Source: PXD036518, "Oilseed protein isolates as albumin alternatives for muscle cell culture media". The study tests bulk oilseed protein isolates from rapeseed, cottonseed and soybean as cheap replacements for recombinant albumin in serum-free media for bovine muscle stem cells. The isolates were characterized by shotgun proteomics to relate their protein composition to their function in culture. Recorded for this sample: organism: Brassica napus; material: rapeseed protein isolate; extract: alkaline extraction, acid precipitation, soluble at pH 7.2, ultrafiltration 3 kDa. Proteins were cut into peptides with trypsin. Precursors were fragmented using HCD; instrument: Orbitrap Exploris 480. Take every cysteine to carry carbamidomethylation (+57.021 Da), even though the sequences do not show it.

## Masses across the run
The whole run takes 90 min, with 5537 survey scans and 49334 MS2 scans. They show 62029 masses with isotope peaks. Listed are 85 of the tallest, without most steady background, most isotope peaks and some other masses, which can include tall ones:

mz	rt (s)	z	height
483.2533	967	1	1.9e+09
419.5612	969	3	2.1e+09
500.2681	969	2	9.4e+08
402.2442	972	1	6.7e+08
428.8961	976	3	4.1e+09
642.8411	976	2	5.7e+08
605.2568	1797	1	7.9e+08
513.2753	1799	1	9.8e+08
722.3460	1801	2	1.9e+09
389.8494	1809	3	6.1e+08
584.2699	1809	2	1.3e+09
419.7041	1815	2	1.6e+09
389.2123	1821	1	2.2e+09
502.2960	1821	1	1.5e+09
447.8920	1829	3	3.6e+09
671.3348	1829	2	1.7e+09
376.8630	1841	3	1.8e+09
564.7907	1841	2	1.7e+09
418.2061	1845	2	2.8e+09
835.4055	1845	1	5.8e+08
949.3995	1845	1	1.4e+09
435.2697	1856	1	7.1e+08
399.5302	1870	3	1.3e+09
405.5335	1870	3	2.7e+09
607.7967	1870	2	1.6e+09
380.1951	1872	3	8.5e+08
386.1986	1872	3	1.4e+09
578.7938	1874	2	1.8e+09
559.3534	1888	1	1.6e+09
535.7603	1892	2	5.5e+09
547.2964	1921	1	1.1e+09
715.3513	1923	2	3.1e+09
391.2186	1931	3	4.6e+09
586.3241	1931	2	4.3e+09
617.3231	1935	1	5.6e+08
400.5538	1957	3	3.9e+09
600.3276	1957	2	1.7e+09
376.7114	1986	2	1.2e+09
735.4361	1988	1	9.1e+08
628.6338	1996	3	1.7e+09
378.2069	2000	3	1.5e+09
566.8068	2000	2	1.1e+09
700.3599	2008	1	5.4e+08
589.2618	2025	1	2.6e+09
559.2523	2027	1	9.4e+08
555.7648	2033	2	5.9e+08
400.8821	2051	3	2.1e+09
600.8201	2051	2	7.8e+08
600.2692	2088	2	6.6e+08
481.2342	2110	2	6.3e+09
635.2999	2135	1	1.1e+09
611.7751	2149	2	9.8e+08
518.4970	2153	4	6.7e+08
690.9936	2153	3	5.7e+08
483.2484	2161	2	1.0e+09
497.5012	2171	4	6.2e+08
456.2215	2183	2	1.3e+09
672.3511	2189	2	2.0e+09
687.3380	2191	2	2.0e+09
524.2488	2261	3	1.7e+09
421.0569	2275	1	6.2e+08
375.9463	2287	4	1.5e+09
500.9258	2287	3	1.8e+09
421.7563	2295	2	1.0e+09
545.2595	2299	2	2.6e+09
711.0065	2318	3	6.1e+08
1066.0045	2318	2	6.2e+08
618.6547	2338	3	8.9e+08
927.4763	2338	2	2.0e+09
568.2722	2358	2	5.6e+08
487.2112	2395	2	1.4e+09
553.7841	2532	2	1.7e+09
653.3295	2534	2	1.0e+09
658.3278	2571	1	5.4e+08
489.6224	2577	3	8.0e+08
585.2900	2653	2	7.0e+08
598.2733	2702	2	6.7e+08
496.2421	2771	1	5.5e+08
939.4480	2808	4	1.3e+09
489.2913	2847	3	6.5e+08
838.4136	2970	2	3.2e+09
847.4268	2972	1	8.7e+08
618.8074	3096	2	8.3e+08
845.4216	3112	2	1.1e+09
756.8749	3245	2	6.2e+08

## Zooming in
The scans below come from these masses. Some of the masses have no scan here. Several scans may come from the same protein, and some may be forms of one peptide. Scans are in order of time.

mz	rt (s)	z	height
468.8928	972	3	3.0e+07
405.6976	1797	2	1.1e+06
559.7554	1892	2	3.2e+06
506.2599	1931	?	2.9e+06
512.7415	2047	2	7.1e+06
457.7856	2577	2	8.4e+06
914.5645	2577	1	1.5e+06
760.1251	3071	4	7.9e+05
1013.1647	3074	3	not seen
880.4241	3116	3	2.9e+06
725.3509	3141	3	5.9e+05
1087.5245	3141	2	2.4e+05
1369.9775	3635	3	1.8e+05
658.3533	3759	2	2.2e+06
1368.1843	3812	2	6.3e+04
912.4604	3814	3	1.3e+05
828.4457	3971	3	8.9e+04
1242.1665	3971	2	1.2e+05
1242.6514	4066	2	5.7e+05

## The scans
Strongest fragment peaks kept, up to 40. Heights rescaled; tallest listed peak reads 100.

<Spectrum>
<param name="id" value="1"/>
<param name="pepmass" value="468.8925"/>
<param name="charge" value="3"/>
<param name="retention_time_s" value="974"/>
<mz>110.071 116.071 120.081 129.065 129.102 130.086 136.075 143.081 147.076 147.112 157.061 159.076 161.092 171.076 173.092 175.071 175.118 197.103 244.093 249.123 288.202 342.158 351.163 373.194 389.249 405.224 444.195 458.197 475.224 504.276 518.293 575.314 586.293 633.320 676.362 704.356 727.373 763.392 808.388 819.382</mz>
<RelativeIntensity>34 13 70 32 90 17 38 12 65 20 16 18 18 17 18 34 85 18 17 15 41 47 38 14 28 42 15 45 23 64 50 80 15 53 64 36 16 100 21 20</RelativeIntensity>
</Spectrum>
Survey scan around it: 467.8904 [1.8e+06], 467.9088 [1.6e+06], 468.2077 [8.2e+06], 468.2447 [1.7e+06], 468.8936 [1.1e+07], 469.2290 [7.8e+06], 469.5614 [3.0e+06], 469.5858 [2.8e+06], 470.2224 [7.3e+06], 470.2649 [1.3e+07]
Assigned peaks: 175.118 y1, 288.202 y2, 389.249 y3, 518.293 y4, 633.320 y5, 704.356 y6, 819.382 y7, 458.197 b4, 586.293 b5, 351.163 b6²⁺, 444.195 b8²⁺, 197.103 b2-NH3, 342.158 b6-H2O²⁺
Candidate peptides:
1. GREDKDADETLR 0.99

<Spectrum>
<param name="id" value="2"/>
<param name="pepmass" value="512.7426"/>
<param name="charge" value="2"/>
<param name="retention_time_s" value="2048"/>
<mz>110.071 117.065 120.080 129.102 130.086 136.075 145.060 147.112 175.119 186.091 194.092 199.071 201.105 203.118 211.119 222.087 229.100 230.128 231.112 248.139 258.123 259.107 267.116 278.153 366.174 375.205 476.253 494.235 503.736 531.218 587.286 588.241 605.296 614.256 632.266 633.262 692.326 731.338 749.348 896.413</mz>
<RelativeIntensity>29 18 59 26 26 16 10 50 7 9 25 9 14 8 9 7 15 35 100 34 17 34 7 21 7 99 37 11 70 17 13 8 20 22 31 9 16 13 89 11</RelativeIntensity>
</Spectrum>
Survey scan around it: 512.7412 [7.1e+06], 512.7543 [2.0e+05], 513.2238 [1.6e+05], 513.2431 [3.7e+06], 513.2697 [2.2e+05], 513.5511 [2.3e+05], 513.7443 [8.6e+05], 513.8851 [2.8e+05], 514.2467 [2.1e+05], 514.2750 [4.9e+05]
Assigned peaks: 147.112 y1, 278.153 y2, 375.205 y3, 476.253 y4, 605.296 y5, 692.326 y6, 749.348 y7, 896.413 y8, 129.102 y1-H2O, 130.086 y1-NH3, 587.286 y5-H2O, 731.338 y7-H2O, 366.174 y7-H2O²⁺, 258.123 b2-H2O, 259.107 b2-NH3, 531.218 b5-H2O, 632.266 b6-H2O, 248.139 a2, 503.736 p-H2O²⁺, 117.065 int GS-CO, 145.060 int GS, 201.105 int PM-CO, 229.100 int PM, 120.080 imm. F
Candidate peptides:
1. QFGSETPMK 0.99

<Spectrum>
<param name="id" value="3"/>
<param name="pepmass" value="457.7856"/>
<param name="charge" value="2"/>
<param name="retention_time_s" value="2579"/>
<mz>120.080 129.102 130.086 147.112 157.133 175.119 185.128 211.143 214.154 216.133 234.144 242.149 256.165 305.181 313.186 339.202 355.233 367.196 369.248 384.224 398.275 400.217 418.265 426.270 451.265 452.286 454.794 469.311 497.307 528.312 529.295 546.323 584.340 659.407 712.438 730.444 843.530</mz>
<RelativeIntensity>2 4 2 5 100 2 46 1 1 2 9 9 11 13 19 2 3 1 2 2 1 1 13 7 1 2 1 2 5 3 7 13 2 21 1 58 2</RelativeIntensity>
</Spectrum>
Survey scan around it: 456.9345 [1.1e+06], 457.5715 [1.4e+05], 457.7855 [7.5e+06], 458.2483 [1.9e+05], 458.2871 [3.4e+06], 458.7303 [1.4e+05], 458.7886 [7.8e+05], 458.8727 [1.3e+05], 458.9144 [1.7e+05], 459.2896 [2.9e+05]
Assigned peaks: 147.112 y1, 234.144 y2, 305.181 y3, 418.265 y4, 546.323 y5, 659.407 y6, 730.444 y7, 843.530 y8, 185.128 b2, 256.165 b3, 369.248 b4, 497.307 b5, 129.102 y1-H2O, 130.086 y1-NH3, 216.133 y2-H2O, 528.312 y5-H2O, 529.295 y5-NH3, 712.438 y7-H2O, 157.133 a2, 469.311 a5, 214.154 int LQ-CO, 242.149 int LQ, 313.186 int ALQ, 355.233 int LQL, 400.217 int QLAS, 426.270 int LALQ
Candidate peptides:
1. ALALQLASK 0.99

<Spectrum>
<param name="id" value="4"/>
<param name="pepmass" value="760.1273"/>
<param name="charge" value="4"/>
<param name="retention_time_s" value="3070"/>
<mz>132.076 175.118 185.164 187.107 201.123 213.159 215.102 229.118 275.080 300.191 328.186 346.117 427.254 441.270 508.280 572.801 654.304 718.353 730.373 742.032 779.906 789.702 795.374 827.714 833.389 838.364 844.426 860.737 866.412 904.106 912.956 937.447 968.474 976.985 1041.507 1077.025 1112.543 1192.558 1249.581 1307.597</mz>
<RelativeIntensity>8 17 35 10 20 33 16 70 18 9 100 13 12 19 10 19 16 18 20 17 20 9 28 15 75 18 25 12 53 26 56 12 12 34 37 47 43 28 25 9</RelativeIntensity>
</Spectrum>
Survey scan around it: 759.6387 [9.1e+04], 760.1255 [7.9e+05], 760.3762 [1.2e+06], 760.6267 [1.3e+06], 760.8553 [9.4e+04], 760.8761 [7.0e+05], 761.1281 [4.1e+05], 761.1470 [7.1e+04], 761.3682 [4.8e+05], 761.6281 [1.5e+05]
Assigned peaks: 175.118 y1, 508.280 y8²⁺, 572.801 y9²⁺, 730.373 y12²⁺, 779.906 y13²⁺, 844.426 y14²⁺, 912.956 y15²⁺, 976.985 y16²⁺, 1041.507 y17²⁺, 1077.025 y18²⁺, 718.353 y18³⁺, 1112.543 y19²⁺, 742.032 y19³⁺, 1192.558 y20²⁺, 795.374 y20³⁺, 1249.581 y21²⁺, 866.412 y22³⁺, 904.106 y23³⁺, 229.118 b2, 328.186 b3, 441.270 b4, 833.389 b15²⁺, 968.474 y16-NH3²⁺, 201.123 a2, 300.191 a3, 185.164 int VL-CO, 187.107 int VS, 213.159 int VL, 215.102 int DV, 275.080 int NC, 346.117 int NCA, 427.254 int DVLV
Candidate peptides:
1. IDVLVNCAAEQHEVSIDEIEEARLER 0.99

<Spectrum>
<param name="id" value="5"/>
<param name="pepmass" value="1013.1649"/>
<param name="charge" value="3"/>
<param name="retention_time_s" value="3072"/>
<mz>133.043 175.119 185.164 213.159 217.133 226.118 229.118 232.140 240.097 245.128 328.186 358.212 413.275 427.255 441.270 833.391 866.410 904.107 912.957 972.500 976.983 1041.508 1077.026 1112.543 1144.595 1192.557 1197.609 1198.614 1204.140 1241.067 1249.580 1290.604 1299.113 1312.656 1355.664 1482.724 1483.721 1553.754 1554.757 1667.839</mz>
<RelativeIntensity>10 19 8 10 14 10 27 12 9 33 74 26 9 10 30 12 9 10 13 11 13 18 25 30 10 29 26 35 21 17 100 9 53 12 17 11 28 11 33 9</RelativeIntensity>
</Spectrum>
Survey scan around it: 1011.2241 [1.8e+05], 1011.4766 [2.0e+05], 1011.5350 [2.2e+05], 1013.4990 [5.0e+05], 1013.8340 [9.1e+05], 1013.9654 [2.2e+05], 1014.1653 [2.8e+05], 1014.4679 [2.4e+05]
Same neutral mass as scan 4, at another charge and at about the same time. Recurring here: scan 4's y15²⁺, y16²⁺, y17²⁺, y18²⁺, y19²⁺, y20²⁺, y21²⁺ and y23³⁺.
Assigned peaks: 175.119 y1, 1144.595 y9, 912.957 y15²⁺, 976.983 y16²⁺, 1041.508 y17²⁺, 1077.026 y18²⁺, 1112.543 y19²⁺, 1192.557 y20²⁺, 1249.580 y21²⁺, 1299.113 y22²⁺, 1355.664 y23²⁺, 904.107 y23³⁺, 229.118 b2, 328.186 b3, 441.270 b4, 833.391 b15²⁺, 1241.067 y21-NH3²⁺, 1290.604 y22-NH3²⁺, 413.275 a4, 185.164 int VL-CO, 213.159 int VL, 427.255 int DVLV, 133.043 imm. C(cam)
Candidate peptides:
1. IDVLVNCAAEQHEVSIDEIEEARLER 0.99

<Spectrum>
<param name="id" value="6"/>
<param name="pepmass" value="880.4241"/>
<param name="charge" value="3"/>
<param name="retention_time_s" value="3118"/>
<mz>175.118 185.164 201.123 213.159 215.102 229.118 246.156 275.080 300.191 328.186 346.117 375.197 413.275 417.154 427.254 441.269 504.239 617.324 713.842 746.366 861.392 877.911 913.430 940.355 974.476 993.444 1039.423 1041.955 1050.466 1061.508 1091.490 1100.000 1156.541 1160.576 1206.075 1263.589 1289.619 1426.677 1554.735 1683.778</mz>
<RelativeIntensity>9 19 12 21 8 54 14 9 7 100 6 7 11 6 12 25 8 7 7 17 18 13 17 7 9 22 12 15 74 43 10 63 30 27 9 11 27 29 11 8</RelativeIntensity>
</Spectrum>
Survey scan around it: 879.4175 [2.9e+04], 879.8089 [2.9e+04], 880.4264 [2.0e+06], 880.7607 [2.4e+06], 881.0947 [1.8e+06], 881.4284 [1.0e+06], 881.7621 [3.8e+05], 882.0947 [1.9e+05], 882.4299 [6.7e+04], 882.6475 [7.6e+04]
Compared with scan 5, this peptide measures about 398.22 Da lighter. The peaks in common include that scan's b2, b3, b4 and y1. Moved by the same mass, divided by the ion's charge: scan 5's y9 to 746.366 (y6 here), y15²⁺ to 713.842 (y12²⁺ here), y18²⁺ to 877.911 (y15²⁺ here), y19²⁺ to 913.430 (y16²⁺ here), y20²⁺ to 993.444 (y17²⁺ here).
Assigned peaks: 175.118 y1, 246.156 y2, 375.197 y3, 504.239 y4, 617.324 y5, 746.366 y6, 861.392 y7, 974.476 y8, 1061.508 y9, 1160.576 y10, 1289.619 y11, 1426.677 y12, 713.842 y12²⁺, 1554.735 y13, 1683.778 y14, 877.911 y15²⁺, 913.430 y16²⁺, 993.444 y17²⁺, 1050.466 y18²⁺, 1100.000 y19²⁺, 1156.541 y20²⁺, 1206.075 y21²⁺, 1263.589 y22²⁺, 229.118 b2, 328.186 b3, 441.269 b4, 1041.955 y18-NH3²⁺, 1091.490 y19-NH3²⁺, 201.123 a2, 300.191 a3, 413.275 a4, 185.164 int VL-CO, 213.159 int VL, 215.102 int DV, 275.080 int NC, 346.117 int NCA, 417.154 int NCAA, 427.254 int DVLV
Candidate peptides:
1. IDVLVNCAAEQHEVSIDEIEEAR 0.99

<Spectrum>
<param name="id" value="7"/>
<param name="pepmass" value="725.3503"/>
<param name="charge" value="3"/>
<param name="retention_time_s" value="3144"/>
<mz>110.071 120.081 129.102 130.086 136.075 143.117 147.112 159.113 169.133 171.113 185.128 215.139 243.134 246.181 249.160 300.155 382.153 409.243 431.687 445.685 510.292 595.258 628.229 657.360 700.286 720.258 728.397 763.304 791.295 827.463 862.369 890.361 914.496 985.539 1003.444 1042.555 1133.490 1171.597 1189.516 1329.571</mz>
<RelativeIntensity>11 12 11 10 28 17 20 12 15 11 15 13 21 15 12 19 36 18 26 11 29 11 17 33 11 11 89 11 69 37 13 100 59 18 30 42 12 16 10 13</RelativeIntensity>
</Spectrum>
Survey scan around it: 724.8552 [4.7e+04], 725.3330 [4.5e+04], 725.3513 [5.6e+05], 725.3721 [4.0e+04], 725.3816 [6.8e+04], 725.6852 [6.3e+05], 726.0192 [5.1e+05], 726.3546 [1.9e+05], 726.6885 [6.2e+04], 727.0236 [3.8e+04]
Assigned peaks: 147.112 y1, 246.181 y2, 409.243 y3, 510.292 y4, 657.360 y5, 728.397 y6, 827.463 y7, 914.496 y8, 985.539 y9, 1042.555 y10, 1171.597 y11, 171.113 b2, 628.229 b5, 791.295 b6, 890.361 b7, 445.685 b7²⁺, 1003.444 b8, 1189.516 b10, 595.258 b10²⁺, 129.102 y1-H2O, 130.086 y1-NH3, 1329.571 b12-H2O, 143.117 a2, 763.304 a6, 862.369 a7, 215.139 int LE-CO, 243.134 int LE, 300.155 int LEG, 110.071 imm. H, 120.081 imm. F, 136.075 imm. Y
Candidate peptides:
1. AVCHCYVLEGASVAFTYVK 0.99

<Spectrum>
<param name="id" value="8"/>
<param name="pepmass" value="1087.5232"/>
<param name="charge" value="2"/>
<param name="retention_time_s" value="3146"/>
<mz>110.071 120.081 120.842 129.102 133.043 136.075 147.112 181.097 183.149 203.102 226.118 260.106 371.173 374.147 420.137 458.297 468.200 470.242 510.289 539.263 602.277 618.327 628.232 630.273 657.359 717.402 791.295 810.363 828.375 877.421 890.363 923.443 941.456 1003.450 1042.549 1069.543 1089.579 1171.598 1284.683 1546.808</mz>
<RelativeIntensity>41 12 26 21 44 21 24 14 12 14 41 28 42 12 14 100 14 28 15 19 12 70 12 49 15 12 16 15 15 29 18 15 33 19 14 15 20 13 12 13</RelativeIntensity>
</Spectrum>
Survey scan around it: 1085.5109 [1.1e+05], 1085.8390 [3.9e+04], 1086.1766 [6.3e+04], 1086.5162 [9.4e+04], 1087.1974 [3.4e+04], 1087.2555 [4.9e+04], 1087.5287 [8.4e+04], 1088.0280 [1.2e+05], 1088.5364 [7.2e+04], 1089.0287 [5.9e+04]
Same neutral mass as scan 7, in a different charge state and at about the same time. Recurring here: that scan's b6, b7, b8, y1, y4, y5, y10 and y11.
Assigned peaks: 147.112 y1, 510.289 y4, 657.359 y5, 1042.549 y10, 1171.598 y11, 1284.683 y12, 1546.808 y14, 468.200 b4, 628.232 b5, 791.295 b6, 890.363 b7, 1003.450 b8, 129.102 y1-H2O, 110.071 imm. H, 120.081 imm. F, 133.043 imm. C(cam), 136.075 imm. Y
Candidate peptides:
1. AVCHCYVLEGASVAFTYVK 0.99

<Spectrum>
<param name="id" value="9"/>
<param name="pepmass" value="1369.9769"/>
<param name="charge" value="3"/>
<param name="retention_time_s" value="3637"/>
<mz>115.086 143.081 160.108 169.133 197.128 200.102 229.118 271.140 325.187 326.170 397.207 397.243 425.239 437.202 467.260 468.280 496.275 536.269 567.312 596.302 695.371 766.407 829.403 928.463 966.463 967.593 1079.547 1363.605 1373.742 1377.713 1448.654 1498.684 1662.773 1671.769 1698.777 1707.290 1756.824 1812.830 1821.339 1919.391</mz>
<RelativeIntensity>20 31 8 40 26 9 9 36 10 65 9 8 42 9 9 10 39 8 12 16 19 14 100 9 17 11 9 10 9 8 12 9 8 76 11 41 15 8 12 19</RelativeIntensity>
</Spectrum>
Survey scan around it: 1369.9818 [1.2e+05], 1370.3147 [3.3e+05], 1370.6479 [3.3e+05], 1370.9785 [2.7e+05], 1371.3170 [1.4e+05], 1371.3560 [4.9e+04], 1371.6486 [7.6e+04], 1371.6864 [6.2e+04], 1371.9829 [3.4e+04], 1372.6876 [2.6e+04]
Assigned peaks: 829.403 y9, 966.463 y10, 1079.547 y11, 1377.713 y14, 1448.654 y26²⁺, 1671.769 y30²⁺, 1707.290 y31²⁺, 1756.824 y32²⁺, 1821.339 y33²⁺, 1919.391 y35²⁺, 143.081 b2, 271.140 b3, 467.260 b5, 596.302 b6, 695.371 b7, 766.407 b8, 1698.777 y31-NH3²⁺, 1812.830 y33-NH3²⁺, 115.086 a2, 169.133 int PV-CO, 197.128 int PV, 200.102 int AQ, 229.118 int VE, 325.187 int QPV, 326.170 int PVE, 397.207 int EVAP, 425.239 int PVEV, 496.275 int PVEVA
Candidate peptides:
1. AAQPVEVAPSYVFLACEHCSSYYTGQILHPN[Deamidated]GGSIVNA 0.60
2. AAQPVEVAPSYVFLACEHCSSYYTGQILHPNGGSIVN[Deamidated]A 0.20
Positional isomers that this scan does not fully resolve.

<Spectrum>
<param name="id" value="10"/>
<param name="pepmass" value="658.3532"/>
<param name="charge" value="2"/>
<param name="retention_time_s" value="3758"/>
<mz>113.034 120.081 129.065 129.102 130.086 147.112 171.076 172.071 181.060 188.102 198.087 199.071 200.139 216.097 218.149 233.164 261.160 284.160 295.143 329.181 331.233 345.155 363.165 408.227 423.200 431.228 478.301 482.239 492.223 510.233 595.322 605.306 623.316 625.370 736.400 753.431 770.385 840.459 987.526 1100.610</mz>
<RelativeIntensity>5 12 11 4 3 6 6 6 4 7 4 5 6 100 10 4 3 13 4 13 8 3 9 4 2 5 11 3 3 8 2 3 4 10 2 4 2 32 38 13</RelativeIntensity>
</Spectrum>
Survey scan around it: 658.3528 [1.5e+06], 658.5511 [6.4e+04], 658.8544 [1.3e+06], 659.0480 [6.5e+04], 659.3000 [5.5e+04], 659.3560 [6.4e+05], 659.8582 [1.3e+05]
Assigned peaks: 147.112 y1, 218.149 y2, 331.233 y3, 478.301 y4, 625.370 y5, 753.431 y6, 840.459 y7, 987.526 y8, 1100.610 y9, 216.097 b2, 329.181 b3, 129.102 y1-H2O, 130.086 y1-NH3, 200.139 y2-H2O, 736.400 y6-NH3, 198.087 b2-H2O, 199.071 b2-NH3, 188.102 a2, 233.164 int IF-CO, 261.160 int IF, 295.143 int FF, 345.155 int FSQ-H2O, 363.165 int FSQ, 408.227 int FFL, 423.200 int QFF, 510.233 int FSQF, 120.081 imm. F
Candidate peptides:
1. TNIFSQFFLAK 0.99

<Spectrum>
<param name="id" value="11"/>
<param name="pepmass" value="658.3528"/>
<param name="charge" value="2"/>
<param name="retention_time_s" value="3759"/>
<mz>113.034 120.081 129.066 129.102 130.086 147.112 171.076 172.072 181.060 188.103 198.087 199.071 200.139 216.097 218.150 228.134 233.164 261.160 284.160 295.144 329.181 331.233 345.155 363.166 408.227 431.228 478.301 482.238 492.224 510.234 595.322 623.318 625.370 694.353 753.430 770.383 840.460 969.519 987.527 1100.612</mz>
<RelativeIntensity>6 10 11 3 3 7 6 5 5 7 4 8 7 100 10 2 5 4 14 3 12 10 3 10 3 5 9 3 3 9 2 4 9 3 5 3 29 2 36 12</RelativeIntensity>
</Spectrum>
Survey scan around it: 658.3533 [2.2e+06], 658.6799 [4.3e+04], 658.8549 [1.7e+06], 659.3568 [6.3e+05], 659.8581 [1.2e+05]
The same precursor as scan 10 and at about the same time. Recurring here: that scan's y2, y3, y4, y5, y6, y7, y8 and y9.
Assigned peaks: 147.112 y1, 218.150 y2, 331.233 y3, 478.301 y4, 625.370 y5, 753.430 y6, 840.460 y7, 987.527 y8, 1100.612 y9, 216.097 b2, 329.181 b3, 129.102 y1-H2O, 130.086 y1-NH3, 200.139 y2-H2O, 969.519 y8-H2O, 198.087 b2-H2O, 199.071 b2-NH3, 188.103 a2, 228.134 int NI, 233.164 int IF-CO, 261.160 int IF, 295.144 int FF, 345.155 int FSQ-H2O, 363.166 int FSQ, 408.227 int FFL, 510.234 int FSQF, 120.081 imm. F
Candidate peptides:
1. TNIFSQFFLAK 0.99

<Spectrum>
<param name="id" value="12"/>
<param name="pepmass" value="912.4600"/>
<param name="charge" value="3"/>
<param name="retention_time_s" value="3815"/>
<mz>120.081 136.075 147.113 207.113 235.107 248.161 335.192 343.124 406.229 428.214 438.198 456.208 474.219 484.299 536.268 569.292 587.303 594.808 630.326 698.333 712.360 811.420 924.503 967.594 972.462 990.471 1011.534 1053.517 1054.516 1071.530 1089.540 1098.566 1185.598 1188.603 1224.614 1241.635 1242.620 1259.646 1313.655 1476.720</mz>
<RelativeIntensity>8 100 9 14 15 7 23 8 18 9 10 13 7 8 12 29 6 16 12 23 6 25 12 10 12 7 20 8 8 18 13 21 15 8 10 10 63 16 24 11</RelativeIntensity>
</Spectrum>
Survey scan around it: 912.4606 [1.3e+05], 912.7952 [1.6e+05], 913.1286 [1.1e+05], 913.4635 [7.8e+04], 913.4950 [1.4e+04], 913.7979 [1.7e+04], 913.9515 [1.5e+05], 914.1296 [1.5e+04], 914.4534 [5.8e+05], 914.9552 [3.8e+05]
Assigned peaks: 147.113 y1, 248.161 y2, 335.192 y3, 406.229 y4, 569.292 y5, 698.333 y6, 811.420 y7, 924.503 y8, 1011.534 y9, 1098.566 y10, 1185.598 y11, 1242.620 y12, 1313.655 y13, 1476.720 y14, 474.219 b5, 587.303 b6, 990.471 b10, 1089.540 b11, 1188.603 b12, 1259.646 b13, 1224.614 y12-H2O, 343.124 b4-H2O, 456.208 b5-H2O, 972.462 b10-H2O, 1071.530 b11-H2O, 1241.635 b13-H2O, 207.113 int AY-CO, 235.107 int AY, 136.075 imm. Y
Candidate peptides:
1. EGSSIINTTSVVAYAGSSSLLEYASTK 0.99

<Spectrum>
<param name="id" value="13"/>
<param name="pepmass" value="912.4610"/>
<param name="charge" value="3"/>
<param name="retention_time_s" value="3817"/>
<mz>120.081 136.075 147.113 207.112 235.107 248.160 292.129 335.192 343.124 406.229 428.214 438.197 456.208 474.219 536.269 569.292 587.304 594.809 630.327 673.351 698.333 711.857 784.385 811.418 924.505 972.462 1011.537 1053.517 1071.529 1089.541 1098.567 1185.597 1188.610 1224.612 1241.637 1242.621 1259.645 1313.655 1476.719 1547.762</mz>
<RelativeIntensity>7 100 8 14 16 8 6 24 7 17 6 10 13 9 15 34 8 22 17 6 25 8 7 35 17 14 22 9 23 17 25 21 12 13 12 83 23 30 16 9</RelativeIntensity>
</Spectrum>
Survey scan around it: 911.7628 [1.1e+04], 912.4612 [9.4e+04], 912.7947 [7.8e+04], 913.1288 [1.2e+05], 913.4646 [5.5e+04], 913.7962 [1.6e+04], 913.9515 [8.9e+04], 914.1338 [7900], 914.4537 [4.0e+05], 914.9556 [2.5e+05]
The same precursor as scan 12 and at about the same time. Shared peaks include that scan's y7, y8, y9, y10, y11, y12, y13 and y14.
Assigned peaks: 147.113 y1, 248.160 y2, 335.192 y3, 406.229 y4, 569.292 y5, 698.333 y6, 811.418 y7, 924.505 y8, 1011.537 y9, 1098.567 y10, 1185.597 y11, 1242.621 y12, 1313.655 y13, 1476.719 y14, 1547.762 y15, 474.219 b5, 587.304 b6, 1089.541 b11, 1188.610 b12, 1259.645 b13, 1224.612 y12-H2O, 343.124 b4-H2O, 456.208 b5-H2O, 784.385 b8-H2O, 972.462 b10-H2O, 1071.529 b11-H2O, 1241.637 b13-H2O, 207.112 int AY-CO, 235.107 int AY, 292.129 int YAG, 136.075 imm. Y
Candidate peptides:
1. EGSSIINTTSVVAYAGSSSLLEYASTK 0.99

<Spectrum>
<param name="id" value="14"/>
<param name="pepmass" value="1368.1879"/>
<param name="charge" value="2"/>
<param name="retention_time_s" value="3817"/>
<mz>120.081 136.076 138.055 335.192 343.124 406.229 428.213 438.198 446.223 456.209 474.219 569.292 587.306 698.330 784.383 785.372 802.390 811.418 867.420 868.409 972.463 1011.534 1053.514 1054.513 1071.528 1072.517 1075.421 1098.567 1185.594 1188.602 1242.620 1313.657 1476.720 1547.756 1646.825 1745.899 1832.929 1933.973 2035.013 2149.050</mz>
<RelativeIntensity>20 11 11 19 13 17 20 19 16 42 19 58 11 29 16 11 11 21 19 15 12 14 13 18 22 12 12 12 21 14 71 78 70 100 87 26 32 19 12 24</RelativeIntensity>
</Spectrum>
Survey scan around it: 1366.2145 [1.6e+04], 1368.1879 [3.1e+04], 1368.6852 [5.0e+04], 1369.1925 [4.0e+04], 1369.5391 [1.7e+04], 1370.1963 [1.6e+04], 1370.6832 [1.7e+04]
Same neutral mass as scan 13, in a different charge state and at about the same time. Shared peaks include scan 13's y7, y9, y10, y11, y12, y13, y14 and y15.
Assigned peaks: 335.192 y3, 406.229 y4, 569.292 y5, 698.330 y6, 811.418 y7, 1011.534 y9, 1098.567 y10, 1185.594 y11, 1242.620 y12, 1313.657 y13, 1476.720 y14, 1547.756 y15, 1646.825 y16, 1745.899 y17, 1832.929 y18, 1933.973 y19, 2035.013 y20, 2149.050 y21, 474.219 b5, 587.306 b6, 802.390 b8, 1188.602 b12, 343.124 b4-H2O, 456.209 b5-H2O, 784.383 b8-H2O, 785.372 b8-NH3, 972.463 b10-H2O, 1071.528 b11-H2O, 1072.517 b11-NH3, 446.223 a5, 136.076 imm. Y
Candidate peptides:
1. EGSSIINTTSVVAYAGSSSLLEYASTK 0.99

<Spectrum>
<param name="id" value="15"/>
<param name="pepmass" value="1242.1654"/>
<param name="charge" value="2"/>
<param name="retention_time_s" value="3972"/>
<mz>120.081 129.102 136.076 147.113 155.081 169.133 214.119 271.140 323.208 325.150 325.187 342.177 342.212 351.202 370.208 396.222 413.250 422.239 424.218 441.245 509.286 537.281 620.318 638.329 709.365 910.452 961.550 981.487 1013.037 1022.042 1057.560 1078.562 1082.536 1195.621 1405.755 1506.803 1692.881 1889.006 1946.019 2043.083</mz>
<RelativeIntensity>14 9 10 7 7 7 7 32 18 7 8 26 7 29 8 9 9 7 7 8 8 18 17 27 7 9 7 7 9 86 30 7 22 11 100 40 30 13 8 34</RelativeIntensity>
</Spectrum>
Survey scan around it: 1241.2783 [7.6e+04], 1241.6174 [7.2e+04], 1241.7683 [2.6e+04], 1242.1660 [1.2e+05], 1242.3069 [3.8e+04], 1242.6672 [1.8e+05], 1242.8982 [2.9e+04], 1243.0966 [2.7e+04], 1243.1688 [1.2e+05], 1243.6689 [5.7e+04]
Assigned peaks: 147.113 y1, 910.452 y8, 981.487 y9, 1082.536 y10, 1195.621 y11, 1405.755 y13, 1506.803 y14, 1692.881 y15, 1889.006 y17, 1946.019 y18, 2043.083 y19, 1022.042 y19²⁺, 1057.560 y20²⁺, 214.119 b2, 271.140 b3, 370.208 b4, 441.245 b5, 1078.562 b11, 129.102 y1-H2O, 1013.037 y19-H2O²⁺, 424.218 b5-NH3, 342.212 a4, 413.250 a5, 155.081 int PG, 325.187 int GVAP, 342.177 int NGVA, 351.202 int PGPV, 537.281 int PGPVW, 638.329 int PGPVWT, 120.081 imm. F
Candidate peptides:
1. VNGVAPGPVWTPLITASFSEEAIK 0.99

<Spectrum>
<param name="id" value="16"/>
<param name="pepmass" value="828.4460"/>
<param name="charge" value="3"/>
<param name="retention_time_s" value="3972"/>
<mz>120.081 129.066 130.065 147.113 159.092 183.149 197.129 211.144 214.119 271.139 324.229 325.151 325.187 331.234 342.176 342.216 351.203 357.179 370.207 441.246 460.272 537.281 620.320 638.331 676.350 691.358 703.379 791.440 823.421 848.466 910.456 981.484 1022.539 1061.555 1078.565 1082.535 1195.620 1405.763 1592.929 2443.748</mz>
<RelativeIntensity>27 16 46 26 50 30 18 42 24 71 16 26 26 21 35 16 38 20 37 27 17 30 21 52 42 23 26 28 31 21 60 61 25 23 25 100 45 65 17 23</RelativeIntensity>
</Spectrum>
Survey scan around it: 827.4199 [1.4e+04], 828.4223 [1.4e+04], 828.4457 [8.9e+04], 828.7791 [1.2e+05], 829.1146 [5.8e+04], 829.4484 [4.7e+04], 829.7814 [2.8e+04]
The same neutral mass as scan 15, at another charge and at about the same time. Shared peaks include scan 15's b5, b11, y1, y8, y9, y10, y11 and y13.
Assigned peaks: 147.113 y1, 331.234 y3, 460.272 y4, 676.350 y6, 823.421 y7, 910.456 y8, 981.484 y9, 1082.535 y10, 1195.620 y11, 1405.763 y13, 703.379 y13²⁺, 214.119 b2, 271.139 b3, 370.207 b4, 441.246 b5, 791.440 b9, 1078.565 b11, 1061.555 b11-NH3, 342.216 a4, 183.149 int PL-CO, 197.129 int PV, 211.144 int PL, 324.229 int PLI, 325.187 int GVAP, 342.176 int NGVA, 351.203 int PGPV, 537.281 int PGPVW, 638.331 int PGPVWT, 120.081 imm. F, 159.092 imm. W
Candidate peptides:
1. VNGVAPGPVWTPLITASFSEEAIK 0.99

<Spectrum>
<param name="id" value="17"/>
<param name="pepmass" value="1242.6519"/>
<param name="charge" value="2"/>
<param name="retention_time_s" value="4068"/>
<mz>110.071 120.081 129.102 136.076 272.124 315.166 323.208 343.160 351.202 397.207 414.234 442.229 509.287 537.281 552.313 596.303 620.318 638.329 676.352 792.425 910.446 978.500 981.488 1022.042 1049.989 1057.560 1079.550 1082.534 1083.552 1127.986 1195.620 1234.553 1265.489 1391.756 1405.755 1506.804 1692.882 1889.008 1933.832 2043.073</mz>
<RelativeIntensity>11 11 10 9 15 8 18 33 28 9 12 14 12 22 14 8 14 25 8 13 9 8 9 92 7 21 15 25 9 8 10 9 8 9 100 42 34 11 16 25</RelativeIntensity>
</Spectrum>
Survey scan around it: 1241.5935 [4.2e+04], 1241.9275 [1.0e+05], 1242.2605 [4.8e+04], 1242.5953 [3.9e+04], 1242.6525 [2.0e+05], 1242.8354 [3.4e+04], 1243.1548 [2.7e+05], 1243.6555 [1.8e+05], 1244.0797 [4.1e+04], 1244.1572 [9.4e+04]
Relative to scan 15, the neutral mass is about 0.97 Da heavier. Shared peaks include that scan's y11, y13, y14, y15, y17, y19, y19²⁺ and y20²⁺. Shifted by that mass: that scan's b5 to 442.229, b11 to 1079.550.
Assigned peaks: 676.352 y6, 910.446 y8, 981.488 y9, 1082.534 y10, 1195.620 y11, 1405.755 y13, 1506.804 y14, 1692.882 y15, 1889.008 y17, 2043.073 y19, 1022.042 y19²⁺, 1057.560 y20²⁺, 272.124 b3, 442.229 b5, 596.303 b7, 792.425 b9, 978.500 b10, 1079.550 b11, 129.102 y1-H2O, 414.234 a5, 343.160 int N[Deamidated]GVA, 351.202 int PGPV, 537.281 int PGPVW, 638.329 int PGPVWT, 120.081 imm. F
Candidate peptides:
1. VN[Deamidated]GVAPGPVWTPLITASFSEEAIK 0.95

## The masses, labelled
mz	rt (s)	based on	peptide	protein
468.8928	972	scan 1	GREDKDADETLR	3-oxoacyl-[acyl-carrier-protein] reductase (A0ABQ8DEQ3)
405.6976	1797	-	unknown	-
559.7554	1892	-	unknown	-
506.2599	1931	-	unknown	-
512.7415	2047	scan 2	QFGSETPMK	3-oxoacyl-[acyl-carrier-protein] reductase (A0ABQ8DEQ3)
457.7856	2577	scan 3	ALALQLASK	3-oxoacyl-[acyl-carrier-protein] reductase (A0ABQ8DEQ3)
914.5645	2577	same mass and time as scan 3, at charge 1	ALALQLASK	3-oxoacyl-[acyl-carrier-protein] reductase (A0ABQ8DEQ3)
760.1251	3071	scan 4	IDVLVNCAAEQHEVSIDEIEEARLER	3-oxoacyl-[acyl-carrier-protein] reductase (A0ABQ8DEQ3)
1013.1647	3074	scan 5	IDVLVNCAAEQHEVSIDEIEEARLER	3-oxoacyl-[acyl-carrier-protein] reductase (A0ABQ8DEQ3)
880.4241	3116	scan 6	IDVLVNCAAEQHEVSIDEIEEAR	3-oxoacyl-[acyl-carrier-protein] reductase (A0ABQ8DEQ3)
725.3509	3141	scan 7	AVCHCYVLEGASVAFTYVK	3-oxoacyl-[acyl-carrier-protein] reductase (A0ABQ8DEQ3)
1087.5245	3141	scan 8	AVCHCYVLEGASVAFTYVK	3-oxoacyl-[acyl-carrier-protein] reductase (A0ABQ8DEQ3)
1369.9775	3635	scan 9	AAQPVEVAPSYVFLACEHCSSYYTGQILHPN[Deamidated]GGSIVNA (uncertain)	3-oxoacyl-[acyl-carrier-protein] reductase (A0ABQ8DEQ3), if the peptide is right
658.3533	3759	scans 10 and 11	TNIFSQFFLAK	3-oxoacyl-[acyl-carrier-protein] reductase (A0ABQ8DEQ3)
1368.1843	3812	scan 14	EGSSIINTTSVVAYAGSSSLLEYASTK	3-oxoacyl-[acyl-carrier-protein] reductase (A0ABQ8DEQ3)
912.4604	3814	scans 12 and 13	EGSSIINTTSVVAYAGSSSLLEYASTK	3-oxoacyl-[acyl-carrier-protein] reductase (A0ABQ8DEQ3)
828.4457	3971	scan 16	VNGVAPGPVWTPLITASFSEEAIK	3-oxoacyl-[acyl-carrier-protein] reductase (A0ABQ8DEQ3)
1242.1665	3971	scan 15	VNGVAPGPVWTPLITASFSEEAIK	3-oxoacyl-[acyl-carrier-protein] reductase (A0ABQ8DEQ3)
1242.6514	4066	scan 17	VN[Deamidated]GVAPGPVWTPLITASFSEEAIK	3-oxoacyl-[acyl-carrier-protein] reductase (A0ABQ8DEQ3)

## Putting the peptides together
- Scans 1, 2, 3, 4, 5, 6, 7, 8, 10, 11, 12, 13, 14, 15, 16 and 17: 9 peptides of 3-oxoacyl-[acyl-carrier-protein] reductase (HID58_020109, A0ABQ8DEQ3). These scans cover residues 54-84, 124-149, 153-163, 171-197, 206-214 and 218-250 of its 289 residues. Scan 9 may belong here too.